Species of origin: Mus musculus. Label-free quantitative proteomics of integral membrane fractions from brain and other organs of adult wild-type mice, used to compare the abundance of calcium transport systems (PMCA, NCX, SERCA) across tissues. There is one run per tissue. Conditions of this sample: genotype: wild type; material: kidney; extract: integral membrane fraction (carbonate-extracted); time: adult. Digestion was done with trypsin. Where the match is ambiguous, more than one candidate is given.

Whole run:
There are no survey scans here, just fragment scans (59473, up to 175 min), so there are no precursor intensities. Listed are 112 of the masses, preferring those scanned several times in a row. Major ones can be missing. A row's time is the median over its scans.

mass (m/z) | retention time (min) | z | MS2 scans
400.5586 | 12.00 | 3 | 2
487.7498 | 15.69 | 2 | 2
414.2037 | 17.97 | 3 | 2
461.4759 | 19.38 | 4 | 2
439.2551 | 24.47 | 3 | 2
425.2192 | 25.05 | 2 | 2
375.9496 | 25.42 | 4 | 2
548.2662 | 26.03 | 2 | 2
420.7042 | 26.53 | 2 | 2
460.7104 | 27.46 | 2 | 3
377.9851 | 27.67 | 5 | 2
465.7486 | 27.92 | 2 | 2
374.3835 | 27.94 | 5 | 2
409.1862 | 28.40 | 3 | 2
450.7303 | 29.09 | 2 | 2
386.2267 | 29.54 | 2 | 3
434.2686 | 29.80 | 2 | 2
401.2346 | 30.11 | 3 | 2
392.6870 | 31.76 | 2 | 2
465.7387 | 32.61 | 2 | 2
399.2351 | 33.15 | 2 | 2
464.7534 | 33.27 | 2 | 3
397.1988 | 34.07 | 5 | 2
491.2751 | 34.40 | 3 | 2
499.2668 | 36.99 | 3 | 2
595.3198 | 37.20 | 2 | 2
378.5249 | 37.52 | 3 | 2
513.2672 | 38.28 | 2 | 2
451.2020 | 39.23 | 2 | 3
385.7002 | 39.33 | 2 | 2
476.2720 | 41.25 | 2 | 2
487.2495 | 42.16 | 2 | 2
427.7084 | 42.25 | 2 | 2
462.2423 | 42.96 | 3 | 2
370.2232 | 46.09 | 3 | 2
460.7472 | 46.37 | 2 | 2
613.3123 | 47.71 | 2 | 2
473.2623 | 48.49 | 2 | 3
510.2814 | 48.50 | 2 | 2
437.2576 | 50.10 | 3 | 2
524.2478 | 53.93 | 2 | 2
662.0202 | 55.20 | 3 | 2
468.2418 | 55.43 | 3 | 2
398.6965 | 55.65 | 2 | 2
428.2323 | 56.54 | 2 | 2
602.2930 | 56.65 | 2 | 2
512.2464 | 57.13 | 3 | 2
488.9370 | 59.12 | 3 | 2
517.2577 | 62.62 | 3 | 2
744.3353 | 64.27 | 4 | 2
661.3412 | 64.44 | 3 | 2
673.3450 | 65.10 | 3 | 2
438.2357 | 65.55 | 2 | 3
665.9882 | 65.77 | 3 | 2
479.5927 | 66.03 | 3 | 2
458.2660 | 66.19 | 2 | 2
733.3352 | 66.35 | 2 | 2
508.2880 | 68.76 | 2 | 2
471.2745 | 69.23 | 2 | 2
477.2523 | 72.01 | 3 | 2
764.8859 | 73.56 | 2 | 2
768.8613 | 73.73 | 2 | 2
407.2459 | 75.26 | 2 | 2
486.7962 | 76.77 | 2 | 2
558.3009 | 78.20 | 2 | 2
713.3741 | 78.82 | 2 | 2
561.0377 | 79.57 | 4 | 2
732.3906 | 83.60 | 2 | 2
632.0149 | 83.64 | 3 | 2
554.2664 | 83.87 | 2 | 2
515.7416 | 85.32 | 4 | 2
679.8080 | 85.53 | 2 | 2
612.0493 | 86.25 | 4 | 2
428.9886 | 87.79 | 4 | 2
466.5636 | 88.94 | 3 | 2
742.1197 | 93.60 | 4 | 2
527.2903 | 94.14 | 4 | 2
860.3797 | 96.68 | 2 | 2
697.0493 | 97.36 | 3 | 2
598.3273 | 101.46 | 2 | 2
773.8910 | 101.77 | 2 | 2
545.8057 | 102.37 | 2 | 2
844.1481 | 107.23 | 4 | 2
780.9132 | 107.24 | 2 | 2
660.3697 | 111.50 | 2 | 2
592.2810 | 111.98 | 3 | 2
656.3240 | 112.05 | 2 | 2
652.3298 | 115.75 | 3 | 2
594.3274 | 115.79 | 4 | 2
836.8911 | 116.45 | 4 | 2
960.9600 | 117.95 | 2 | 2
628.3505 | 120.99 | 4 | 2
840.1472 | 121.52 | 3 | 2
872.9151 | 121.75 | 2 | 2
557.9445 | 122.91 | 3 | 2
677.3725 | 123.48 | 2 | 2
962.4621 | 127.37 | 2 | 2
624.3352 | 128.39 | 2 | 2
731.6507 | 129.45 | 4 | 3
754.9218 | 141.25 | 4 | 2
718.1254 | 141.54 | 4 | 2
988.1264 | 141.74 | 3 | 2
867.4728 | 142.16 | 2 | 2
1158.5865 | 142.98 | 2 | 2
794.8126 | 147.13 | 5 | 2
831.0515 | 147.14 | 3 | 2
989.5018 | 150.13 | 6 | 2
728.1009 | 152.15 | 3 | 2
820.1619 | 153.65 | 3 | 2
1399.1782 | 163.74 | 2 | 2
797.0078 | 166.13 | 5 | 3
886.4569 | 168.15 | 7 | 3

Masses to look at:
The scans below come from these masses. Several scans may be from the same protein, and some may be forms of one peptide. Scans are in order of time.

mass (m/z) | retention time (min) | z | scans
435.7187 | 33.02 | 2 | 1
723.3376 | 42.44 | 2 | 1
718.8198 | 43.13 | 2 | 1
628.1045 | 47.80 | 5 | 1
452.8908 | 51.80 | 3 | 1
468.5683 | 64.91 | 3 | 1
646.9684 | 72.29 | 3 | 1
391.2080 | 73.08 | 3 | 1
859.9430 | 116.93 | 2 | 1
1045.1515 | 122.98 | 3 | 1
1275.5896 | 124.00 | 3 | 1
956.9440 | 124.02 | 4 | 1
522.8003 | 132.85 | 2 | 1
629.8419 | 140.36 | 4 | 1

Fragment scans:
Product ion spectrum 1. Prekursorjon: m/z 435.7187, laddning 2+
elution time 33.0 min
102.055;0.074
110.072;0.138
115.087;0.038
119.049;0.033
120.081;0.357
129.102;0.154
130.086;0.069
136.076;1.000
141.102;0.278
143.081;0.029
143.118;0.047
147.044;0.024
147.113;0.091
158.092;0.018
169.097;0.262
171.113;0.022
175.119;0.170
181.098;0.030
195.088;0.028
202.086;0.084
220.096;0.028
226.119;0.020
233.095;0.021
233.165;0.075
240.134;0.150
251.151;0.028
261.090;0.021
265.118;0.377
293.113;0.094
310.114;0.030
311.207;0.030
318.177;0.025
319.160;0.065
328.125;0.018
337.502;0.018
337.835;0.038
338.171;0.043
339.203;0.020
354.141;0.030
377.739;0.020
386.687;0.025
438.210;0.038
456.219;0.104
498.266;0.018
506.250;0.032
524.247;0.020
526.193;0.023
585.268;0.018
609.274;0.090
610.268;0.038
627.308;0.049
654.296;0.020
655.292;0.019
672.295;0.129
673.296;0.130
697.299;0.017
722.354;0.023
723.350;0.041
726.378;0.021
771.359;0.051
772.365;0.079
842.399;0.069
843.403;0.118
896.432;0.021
Ion assignments:
147.113: y1 +K
498.266: y4 +DHV
627.308: y5 +E
726.378: y6 +V
129.102: y1-H2O
130.086: y1-NH3
226.119: b3-H2O
102.055: imm. E
110.072: imm. H
Peptide matches:
* SGVEDHVK | 0.85

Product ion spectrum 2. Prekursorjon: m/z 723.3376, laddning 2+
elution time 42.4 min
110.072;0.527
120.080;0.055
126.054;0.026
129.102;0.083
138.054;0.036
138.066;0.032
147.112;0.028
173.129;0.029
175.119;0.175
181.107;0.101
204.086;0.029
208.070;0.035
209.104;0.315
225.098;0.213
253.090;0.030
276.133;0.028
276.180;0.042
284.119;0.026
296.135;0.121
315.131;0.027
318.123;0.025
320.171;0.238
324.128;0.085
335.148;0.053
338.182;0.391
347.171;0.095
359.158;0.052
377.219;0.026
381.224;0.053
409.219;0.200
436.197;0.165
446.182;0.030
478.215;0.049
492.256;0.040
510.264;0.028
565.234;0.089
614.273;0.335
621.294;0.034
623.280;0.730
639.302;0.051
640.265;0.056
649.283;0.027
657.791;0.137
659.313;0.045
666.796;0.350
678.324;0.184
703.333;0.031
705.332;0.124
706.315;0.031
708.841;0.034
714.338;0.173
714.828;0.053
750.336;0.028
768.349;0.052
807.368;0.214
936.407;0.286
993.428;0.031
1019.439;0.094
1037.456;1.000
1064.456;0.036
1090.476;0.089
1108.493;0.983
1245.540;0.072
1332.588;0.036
Ion assignments:
175.119: y1 +R
335.148: y2 +C(+57.02)
436.197: y3 +T
565.234: y4 +E
678.324: y5 +L
807.368: y6 +E
936.407: y7 +E
1037.456: y8 +T
1108.493: y9 +A
1245.540: y10 +H
623.280: y10²⁺
1332.588: y11 +S
666.796: y11²⁺
338.182: b3 +ISH
409.219: b4 +A
510.264: b5 +T
639.302: b6 +E
768.349: b7 +E
318.123: y2-NH3
1019.439: y8-H2O
1090.476: y9-H2O
614.273: y10-H2O²⁺
657.791: y11-H2O²⁺
320.171: b3-H2O
492.256: b5-H2O
621.294: b6-H2O
750.336: b7-H2O
173.129: a2
381.224: a4
714.338: precursor-H2O²⁺
714.828: precursor-NH3²⁺
181.107: internal HA-CO
209.104: internal HA
225.098: internal SH
296.135: internal SHA
110.072: imm. H
Peptide matches:
* ISHATEELETC(+57.02)R | 0.99

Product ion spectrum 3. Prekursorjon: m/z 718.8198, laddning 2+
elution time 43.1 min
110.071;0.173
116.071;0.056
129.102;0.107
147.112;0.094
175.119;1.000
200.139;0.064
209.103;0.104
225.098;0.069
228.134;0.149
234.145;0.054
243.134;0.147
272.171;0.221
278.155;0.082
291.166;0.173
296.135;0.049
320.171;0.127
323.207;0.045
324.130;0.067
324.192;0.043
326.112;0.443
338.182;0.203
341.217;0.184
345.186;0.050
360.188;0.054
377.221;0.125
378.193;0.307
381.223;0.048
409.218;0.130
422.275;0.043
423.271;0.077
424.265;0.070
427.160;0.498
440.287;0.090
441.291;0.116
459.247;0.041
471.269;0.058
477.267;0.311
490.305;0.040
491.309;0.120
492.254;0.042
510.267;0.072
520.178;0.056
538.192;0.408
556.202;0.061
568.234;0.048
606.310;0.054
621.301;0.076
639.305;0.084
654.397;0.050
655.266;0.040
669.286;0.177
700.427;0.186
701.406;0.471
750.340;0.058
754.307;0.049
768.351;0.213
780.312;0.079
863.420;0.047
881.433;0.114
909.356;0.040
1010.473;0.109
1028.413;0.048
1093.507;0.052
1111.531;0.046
Compared with scan 2, this peptide measures about 9.04 Da lighter. The peaks in common include that scan's b3, b4, b5, b6, b7 and y1. Moved by the same mass: that scan's y2 to 326.112, y3 to 427.160, y4 to 556.202, y5 to 669.286, y8 to 1028.413.
Ion assignments:
175.119: y1 +R
326.112: y2 +C(+47.98)
427.160: y3 +T
556.202: y4 +E
669.286: y5 +L
1028.413: y8 +TEE
338.182: b3 +ISH
409.218: b4 +A
510.267: b5 +T
639.305: b6 +E
768.351: b7 +E
881.433: b8 +L
1010.473: b9 +E
1111.531: b10 +T
538.192: y4-H2O
780.312: y6-H2O
909.356: y7-H2O
320.171: b3-H2O
492.254: b5-H2O
621.301: b6-H2O
750.340: b7-H2O
863.420: b8-H2O
1093.507: b10-H2O
381.223: a4
209.103: internal HA
225.098: internal SH
243.134: internal EL
296.135: internal SHA
110.071: imm. H
Peptide matches:
* ISHATEELETC(+47.98)R | 0.90

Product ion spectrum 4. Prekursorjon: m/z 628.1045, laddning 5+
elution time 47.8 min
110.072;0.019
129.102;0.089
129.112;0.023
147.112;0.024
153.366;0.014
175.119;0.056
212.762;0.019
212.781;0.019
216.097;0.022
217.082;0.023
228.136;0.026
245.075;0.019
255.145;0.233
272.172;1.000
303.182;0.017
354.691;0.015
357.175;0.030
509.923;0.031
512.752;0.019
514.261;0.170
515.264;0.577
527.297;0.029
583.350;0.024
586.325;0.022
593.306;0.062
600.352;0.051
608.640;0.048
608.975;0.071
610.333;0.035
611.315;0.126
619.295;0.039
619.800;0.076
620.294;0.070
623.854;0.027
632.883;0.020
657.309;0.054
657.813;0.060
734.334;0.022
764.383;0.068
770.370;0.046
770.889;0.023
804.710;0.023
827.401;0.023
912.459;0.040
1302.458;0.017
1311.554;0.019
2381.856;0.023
Ion assignments: no ion series assigned
Peptide matches: unassigned

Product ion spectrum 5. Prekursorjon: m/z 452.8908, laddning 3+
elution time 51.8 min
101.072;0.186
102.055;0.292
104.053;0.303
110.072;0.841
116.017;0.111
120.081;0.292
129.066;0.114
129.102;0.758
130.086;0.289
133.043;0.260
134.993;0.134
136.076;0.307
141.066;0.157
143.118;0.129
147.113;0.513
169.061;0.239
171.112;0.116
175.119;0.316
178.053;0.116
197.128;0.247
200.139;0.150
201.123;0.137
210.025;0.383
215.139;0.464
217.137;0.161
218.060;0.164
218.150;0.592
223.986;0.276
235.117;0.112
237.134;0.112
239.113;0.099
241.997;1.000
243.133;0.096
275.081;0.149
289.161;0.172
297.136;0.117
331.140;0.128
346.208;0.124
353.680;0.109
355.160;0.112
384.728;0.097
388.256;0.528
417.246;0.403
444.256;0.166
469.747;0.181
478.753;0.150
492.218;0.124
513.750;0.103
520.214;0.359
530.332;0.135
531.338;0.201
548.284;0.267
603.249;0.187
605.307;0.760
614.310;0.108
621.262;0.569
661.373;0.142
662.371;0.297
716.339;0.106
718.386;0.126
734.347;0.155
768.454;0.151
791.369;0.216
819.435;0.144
Ion assignments:
147.113: y1 +K
218.150: y2 +A
388.256: y4 +GI
548.284: y5 +C(+57.02)
605.307: y6 +G
718.386: y7 +L
819.435: y8 +T
478.753: y9²⁺ +H
614.310: y12²⁺ +GDV
129.102: y1-H2O
130.086: y1-NH3
200.139: y2-H2O
201.123: y2-NH3
469.747: y9-H2O²⁺
169.061: b2-H2O
520.214: b5-H2O
621.262: b6-H2O
734.347: b7-H2O
791.369: b8-H2O
102.055: a1
143.118: internal LG-CO
171.112: internal LG
197.128: internal TL-H2O
215.139: internal TL
218.060: internal GC(+57.02)
237.134: internal VH
239.113: internal HT
275.081: internal GC(+57.02)G
331.140: internal LGC(+57.02)
110.072: imm. H
133.043: imm. C(cam)
Peptide matches:
* EGDVHTLGC(+57.02)GIAK | 0.99

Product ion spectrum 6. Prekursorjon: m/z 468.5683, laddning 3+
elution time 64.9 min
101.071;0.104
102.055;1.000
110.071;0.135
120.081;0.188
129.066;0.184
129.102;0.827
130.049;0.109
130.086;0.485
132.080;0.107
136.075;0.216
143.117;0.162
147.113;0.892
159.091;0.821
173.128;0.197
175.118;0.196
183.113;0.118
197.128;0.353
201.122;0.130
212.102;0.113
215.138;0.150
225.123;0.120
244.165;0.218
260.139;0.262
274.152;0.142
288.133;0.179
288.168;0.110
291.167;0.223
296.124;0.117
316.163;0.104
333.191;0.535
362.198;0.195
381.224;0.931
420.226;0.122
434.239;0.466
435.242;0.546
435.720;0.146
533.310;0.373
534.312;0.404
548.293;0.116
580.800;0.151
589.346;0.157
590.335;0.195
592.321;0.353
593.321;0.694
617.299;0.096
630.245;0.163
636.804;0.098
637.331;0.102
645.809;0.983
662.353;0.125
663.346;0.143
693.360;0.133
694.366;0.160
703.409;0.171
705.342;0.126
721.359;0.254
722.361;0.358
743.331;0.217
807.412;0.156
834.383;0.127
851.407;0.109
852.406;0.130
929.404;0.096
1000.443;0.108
Ion assignments:
147.113: y1 +K
291.167: y3 +GS
362.198: y4 +A
548.293: y5 +W
617.299: y11²⁺
645.809: y12²⁺ +G
743.331: b7
129.102: y1-H2O
130.086: y1-NH3
636.804: y12-H2O²⁺
143.117: a2
102.055: imm. E
159.091: imm. W
Peptide matches:
* LGGDREDLWAGSK | 0.99

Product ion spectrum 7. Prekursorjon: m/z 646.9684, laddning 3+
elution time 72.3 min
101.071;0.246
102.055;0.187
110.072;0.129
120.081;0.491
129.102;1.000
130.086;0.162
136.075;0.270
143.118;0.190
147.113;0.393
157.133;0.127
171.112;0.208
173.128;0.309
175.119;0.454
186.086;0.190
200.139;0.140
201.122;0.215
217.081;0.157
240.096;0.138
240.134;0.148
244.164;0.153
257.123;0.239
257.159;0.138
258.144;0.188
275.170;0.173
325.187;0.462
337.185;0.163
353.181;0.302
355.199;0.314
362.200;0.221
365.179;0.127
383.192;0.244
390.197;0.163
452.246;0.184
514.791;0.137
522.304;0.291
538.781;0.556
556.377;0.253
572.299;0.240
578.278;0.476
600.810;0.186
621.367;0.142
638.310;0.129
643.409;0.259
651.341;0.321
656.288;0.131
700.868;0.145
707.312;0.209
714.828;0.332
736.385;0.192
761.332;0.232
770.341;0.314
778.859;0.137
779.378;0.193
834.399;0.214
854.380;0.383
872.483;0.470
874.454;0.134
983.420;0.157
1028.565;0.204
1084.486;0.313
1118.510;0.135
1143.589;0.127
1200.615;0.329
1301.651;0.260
Ion assignments:
147.113: y1 +K
275.170: y2 +Q
362.200: y3 +S
578.278: y5 +SE
707.312: y6 +E
854.380: y7 +F
983.420: y8 +E
1084.486: y9 +T
714.828: y12²⁺ +SEK
778.859: y13²⁺ +Q
383.192: b4
129.102: y1-H2O
130.086: y1-NH3
257.159: y2-H2O
258.144: y2-NH3
770.341: y13-NH3²⁺
365.179: b4-H2O
355.199: a4
101.071: imm. Q
102.055: imm. E
120.081: imm. F
Peptide matches:
* (-17.03)-QASLQSEKTEFESESQK | 0.99

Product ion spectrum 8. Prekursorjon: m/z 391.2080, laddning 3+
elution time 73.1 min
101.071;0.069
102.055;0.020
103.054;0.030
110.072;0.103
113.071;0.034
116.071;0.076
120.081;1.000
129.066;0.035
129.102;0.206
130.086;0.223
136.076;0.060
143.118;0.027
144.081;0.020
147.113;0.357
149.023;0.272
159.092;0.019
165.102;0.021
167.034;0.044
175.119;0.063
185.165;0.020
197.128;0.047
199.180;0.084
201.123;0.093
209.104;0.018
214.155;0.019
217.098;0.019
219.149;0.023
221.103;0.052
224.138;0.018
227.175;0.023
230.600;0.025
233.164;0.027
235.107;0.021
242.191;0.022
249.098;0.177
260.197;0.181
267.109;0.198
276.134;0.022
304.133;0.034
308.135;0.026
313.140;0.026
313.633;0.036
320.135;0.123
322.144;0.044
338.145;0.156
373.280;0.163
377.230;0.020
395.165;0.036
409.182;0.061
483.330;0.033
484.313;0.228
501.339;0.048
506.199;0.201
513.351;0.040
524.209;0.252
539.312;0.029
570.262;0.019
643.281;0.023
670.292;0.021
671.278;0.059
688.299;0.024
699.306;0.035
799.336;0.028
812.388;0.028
Ion assignments:
147.113: y1 +K
260.197: y2 +L
373.280: y3 +L
501.339: y4 +Q
267.109: b2 +EH
338.145: b3 +A
409.182: b4 +A
524.209: b5 +D
671.278: b6 +F
799.336: b7 +Q
129.102: y1-H2O
130.086: y1-NH3
483.330: y4-H2O
484.313: y4-NH3
249.098: b2-H2O
320.135: b3-H2O
506.199: b5-H2O
102.055: a1
643.281: a6
199.180: internal LL-CO
209.104: internal HA
227.175: internal LL
276.134: internal FQ
395.165: internal HAAD
101.071: imm. Q
110.072: imm. H
120.081: imm. F
Peptide matches:
* EHAADFQLLK | 0.99

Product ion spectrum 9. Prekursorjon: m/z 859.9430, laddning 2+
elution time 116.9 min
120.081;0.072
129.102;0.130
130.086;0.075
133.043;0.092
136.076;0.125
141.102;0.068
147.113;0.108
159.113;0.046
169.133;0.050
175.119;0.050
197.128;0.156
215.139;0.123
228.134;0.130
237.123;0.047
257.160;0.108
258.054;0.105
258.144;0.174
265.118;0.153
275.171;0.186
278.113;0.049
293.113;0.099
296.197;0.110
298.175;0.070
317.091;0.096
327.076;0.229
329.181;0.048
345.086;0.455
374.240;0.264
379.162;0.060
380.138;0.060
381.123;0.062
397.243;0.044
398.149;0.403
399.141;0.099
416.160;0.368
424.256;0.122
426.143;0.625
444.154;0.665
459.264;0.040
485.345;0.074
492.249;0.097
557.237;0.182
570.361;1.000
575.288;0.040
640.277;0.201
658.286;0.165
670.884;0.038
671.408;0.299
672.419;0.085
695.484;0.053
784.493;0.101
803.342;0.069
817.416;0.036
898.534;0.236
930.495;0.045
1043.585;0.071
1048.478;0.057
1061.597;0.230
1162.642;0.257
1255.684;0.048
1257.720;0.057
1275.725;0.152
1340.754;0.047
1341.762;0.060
Ion assignments: no ion series assigned
Peptide matches: no confident match

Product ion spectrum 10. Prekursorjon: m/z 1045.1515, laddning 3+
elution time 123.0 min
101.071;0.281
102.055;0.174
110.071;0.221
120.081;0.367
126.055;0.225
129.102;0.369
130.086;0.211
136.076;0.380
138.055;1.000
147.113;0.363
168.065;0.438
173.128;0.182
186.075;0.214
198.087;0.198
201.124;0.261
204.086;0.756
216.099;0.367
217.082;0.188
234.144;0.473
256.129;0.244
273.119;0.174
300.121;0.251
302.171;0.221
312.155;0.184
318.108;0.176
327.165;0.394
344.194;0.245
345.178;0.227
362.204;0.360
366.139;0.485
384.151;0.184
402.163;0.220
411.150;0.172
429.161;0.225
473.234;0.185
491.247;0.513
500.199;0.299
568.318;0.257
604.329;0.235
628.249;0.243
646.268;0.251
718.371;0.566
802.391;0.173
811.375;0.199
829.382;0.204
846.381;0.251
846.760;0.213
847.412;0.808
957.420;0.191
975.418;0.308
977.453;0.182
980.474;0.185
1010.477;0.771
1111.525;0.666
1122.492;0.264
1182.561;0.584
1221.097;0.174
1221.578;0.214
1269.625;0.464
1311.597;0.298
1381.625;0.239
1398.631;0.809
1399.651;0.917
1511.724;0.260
Ion assignments:
147.113: y1 +K
234.144: y2 +S
362.204: y3 +Q
491.247: y4 +E
604.329: y5 +L
718.371: y6 +N
847.412: y7 +E
1010.477: y8 +Y
1111.525: y9 +T
1182.561: y10 +A
1311.597: y11 +E
1398.631: y12 +S
1511.724: y13 +I
217.082: b2 +ES
646.268: b6
846.381: b8 +SL
975.418: b9 +E
1122.492: b10 +F
129.102: y1-H2O
130.086: y1-NH3
344.194: y3-H2O
345.178: y3-NH3
473.234: y4-H2O
1381.625: y12-NH3
1399.651: y25-H2O²⁺
300.121: b3-H2O
429.161: b4-H2O
500.199: b5-H2O
628.249: b6-H2O
957.420: b9-H2O
102.055: a1
173.128: internal SL-CO
198.087: internal QS-H2O
201.124: internal SL
216.099: internal QS
273.119: internal GSQ
402.163: internal EGSQ
101.071: imm. Q
120.081: imm. F
136.076: imm. Y
Peptide matches:
* ESTEAQSLEFVEGSQISEATYENLEQSK | 0.99

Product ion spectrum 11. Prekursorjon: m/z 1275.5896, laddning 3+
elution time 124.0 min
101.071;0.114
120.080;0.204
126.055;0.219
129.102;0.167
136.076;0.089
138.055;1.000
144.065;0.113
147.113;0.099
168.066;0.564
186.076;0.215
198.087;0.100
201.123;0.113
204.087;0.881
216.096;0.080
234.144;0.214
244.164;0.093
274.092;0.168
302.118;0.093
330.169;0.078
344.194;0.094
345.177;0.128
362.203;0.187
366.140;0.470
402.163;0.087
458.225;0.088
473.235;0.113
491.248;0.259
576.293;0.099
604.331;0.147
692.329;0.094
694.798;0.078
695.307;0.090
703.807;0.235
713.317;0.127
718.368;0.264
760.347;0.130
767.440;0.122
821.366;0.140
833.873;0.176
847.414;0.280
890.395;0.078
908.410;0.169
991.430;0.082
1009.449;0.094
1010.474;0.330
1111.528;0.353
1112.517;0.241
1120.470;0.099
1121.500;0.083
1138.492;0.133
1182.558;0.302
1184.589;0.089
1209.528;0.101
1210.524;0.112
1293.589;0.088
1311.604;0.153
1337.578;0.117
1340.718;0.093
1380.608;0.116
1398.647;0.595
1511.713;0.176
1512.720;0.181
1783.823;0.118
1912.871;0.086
Relative to scan 10, this peptide measures about 691.31 Da heavier. Shared peaks include scan 10's y6, y7, y8, y9, y10, y11, y12 and y13. Moved by the same mass: scan 10's b2 to 908.410 (b8 here), b6 to 1337.578 (b12 here).
Ion assignments:
147.113: y1 +K
234.144: y2 +S
362.203: y3 +Q
491.248: y4 +E
604.331: y5 +L
718.368: y6 +N
847.414: y7 +E
1010.474: y8 +Y
1111.528: y9 +T
1182.558: y10 +A
1311.604: y11 +E
1398.647: y12 +S
1511.713: y13 +I
1783.823: y16 +GSQ
692.329: b6
821.366: b7 +E
908.410: b8 +S
1009.449: b9 +T
1138.492: b10 +E
1209.528: b11 +A
1337.578: b12 +Q
833.873: b15²⁺ +SLE
1912.871: b17 +FV
129.102: y1-H2O
344.194: y3-H2O
345.177: y3-NH3
473.235: y4-H2O
1293.589: y11-H2O
1380.608: y12-H2O
890.395: b8-H2O
991.430: b9-H2O
1120.470: b10-H2O
703.807: b13-H2O²⁺
760.347: b14-H2O²⁺
198.087: internal QS-H2O
201.123: internal SL
216.096: internal QS
402.163: internal EGSQ
458.225: internal QSLE
101.071: imm. Q
120.080: imm. F
136.076: imm. Y
1210.524: b11 isotope
1512.720: y13 isotope
Peptide matches:
* EASFEKESTEAQSLEFVEGSQISEATYENLEQSK | 0.99

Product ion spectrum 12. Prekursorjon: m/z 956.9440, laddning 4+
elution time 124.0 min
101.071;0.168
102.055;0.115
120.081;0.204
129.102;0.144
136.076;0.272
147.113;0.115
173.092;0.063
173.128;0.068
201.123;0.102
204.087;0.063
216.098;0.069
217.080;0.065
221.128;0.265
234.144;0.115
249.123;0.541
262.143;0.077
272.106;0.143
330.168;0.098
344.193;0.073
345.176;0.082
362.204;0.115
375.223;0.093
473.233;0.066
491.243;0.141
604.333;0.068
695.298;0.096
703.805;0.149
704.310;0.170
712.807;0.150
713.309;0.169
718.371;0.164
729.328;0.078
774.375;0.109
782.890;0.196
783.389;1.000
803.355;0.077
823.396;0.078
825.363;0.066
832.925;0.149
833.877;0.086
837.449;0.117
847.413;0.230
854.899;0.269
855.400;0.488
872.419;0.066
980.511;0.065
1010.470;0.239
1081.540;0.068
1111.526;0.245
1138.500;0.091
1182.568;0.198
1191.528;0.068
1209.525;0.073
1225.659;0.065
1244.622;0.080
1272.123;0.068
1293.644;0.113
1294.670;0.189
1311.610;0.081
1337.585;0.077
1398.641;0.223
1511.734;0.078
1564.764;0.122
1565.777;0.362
The same neutral mass as scan 11, in a different charge state and at about the same time. The peaks in common include that scan's y6, y7, y8, y9, y10, y11, y12 and y13.
Ion assignments:
147.113: y1 +K
234.144: y2 +S
362.204: y3 +Q
491.243: y4 +E
604.333: y5 +L
718.371: y6 +N
847.413: y7 +E
1010.470: y8 +Y
1111.526: y9 +T
1182.568: y10 +A
1311.610: y11 +E
1398.641: y12 +S
1511.734: y13 +I
1138.500: b10
1209.525: b11 +A
1337.585: b12 +Q
712.807: b13²⁺ +S
833.877: b15²⁺ +LE
129.102: y1-H2O
344.193: y3-H2O
345.176: y3-NH3
473.233: y4-H2O
854.899: y15-H2O²⁺
855.400: y15-NH3²⁺
803.355: b7-H2O
1191.528: b11-H2O
703.805: b13-H2O²⁺
704.310: b13-NH3²⁺
825.363: b15-NH3²⁺
102.055: a1
173.092: a2
173.128: internal SL-CO
201.123: internal SL
216.098: internal QS
217.080: internal ES
330.168: internal SLE
101.071: imm. Q
120.081: imm. F
136.076: imm. Y
713.309: b13²⁺ isotope
Peptide matches:
* EASFEKESTEAQSLEFVEGSQISEATYENLEQSK | 0.99

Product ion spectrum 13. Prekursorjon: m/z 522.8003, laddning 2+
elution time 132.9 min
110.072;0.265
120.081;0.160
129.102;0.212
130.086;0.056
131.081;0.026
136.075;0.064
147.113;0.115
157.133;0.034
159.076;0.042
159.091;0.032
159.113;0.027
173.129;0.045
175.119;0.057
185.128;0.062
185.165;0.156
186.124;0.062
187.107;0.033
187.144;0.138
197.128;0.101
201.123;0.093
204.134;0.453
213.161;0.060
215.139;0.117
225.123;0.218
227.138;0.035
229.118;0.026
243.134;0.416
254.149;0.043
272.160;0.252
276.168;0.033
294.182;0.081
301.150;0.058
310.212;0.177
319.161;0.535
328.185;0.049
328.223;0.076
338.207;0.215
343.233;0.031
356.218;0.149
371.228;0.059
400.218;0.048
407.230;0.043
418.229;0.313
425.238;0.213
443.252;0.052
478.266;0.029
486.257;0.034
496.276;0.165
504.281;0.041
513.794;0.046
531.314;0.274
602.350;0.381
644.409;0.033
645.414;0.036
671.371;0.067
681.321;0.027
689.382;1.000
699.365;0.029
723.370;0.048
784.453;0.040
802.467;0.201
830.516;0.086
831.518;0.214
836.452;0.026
Ion assignments:
147.113: y1 +K
689.382: y7
802.467: y8 +I
243.134: b2 +LE
356.218: b3 +I
129.102: y1-H2O
130.086: y1-NH3
272.160: y5-H2O²⁺
671.371: y7-H2O
784.453: y8-H2O
225.123: b2-H2O
338.207: b3-H2O
215.139: a2
328.223: a3
513.794: precursor-H2O²⁺
328.185: internal VEV
Peptide matches:
* LEIGAVEVSK | 0.55

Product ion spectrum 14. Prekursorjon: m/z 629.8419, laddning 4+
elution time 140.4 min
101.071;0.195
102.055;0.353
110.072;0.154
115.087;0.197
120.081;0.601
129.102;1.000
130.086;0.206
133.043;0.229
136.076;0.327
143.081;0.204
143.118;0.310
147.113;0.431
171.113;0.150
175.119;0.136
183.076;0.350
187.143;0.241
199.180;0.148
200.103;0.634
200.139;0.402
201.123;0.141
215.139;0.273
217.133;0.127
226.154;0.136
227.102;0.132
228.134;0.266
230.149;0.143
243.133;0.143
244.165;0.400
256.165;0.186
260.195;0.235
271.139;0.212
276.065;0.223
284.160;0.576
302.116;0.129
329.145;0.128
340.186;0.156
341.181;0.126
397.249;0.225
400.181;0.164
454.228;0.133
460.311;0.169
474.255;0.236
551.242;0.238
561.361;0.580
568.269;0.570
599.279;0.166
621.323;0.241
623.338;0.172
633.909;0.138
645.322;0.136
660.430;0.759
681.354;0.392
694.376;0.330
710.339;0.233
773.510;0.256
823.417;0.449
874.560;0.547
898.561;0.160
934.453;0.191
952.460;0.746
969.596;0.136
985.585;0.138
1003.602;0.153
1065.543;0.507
Ion assignments:
147.113: y1 +K
260.195: y2 +L
187.143: y3²⁺ +L
460.311: y4 +S
561.361: y5 +T
660.430: y6 +V
773.510: y7 +L
874.560: y8 +T
1003.602: y9 +E
200.103: b2 +AQ
271.139: b3 +A
400.181: b4 +E
599.279: b6 +QA
129.102: y1-H2O
130.086: y1-NH3
985.585: y9-H2O
183.076: b2-NH3
329.145: internal QAE
101.071: imm. Q
102.055: imm. E
Peptide matches:
* AQAEQALSEKESQIETLVTSLLK | 0.99

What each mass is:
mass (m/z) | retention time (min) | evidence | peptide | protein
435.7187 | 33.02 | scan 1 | SGVEDHVK | Slc12a2
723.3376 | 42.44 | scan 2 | ISHATEELETC(+57.02)R | Mia2
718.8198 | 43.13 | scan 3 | ISHATEELETC(+47.98)R | Mia2
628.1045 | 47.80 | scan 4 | not assigned | -
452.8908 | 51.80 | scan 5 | EGDVHTLGC(+57.02)GIAK | Itgav
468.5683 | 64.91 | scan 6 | LGGDREDLWAGSK | Mia2
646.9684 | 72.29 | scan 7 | (-17.03)-QASLQSEKTEFESESQK | Mia2
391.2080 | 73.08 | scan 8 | EHAADFQLLK | Mia2
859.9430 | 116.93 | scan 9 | not assigned | -
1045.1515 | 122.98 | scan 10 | ESTEAQSLEFVEGSQISEATYENLEQSK | Mia2
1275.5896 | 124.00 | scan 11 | EASFEKESTEAQSLEFVEGSQISEATYENLEQSK | Mia2
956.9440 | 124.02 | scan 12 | EASFEKESTEAQSLEFVEGSQISEATYENLEQSK | Mia2
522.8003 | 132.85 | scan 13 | LEIGAVEVSK (uncertain) | -
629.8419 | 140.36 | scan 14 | AQAEQALSEKESQIETLVTSLLK | Mia2

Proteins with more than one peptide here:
- Scans 2, 3, 6, 7, 8, 10, 11, 12 and 14: 7 peptides of Melanoma inhibitory activity protein 2 (Mia2, Q91ZV0). These scans cover residues 72-84, 578-587, 702-735, 848-870, 956-972 and 1016-1027 of its 1396 residues.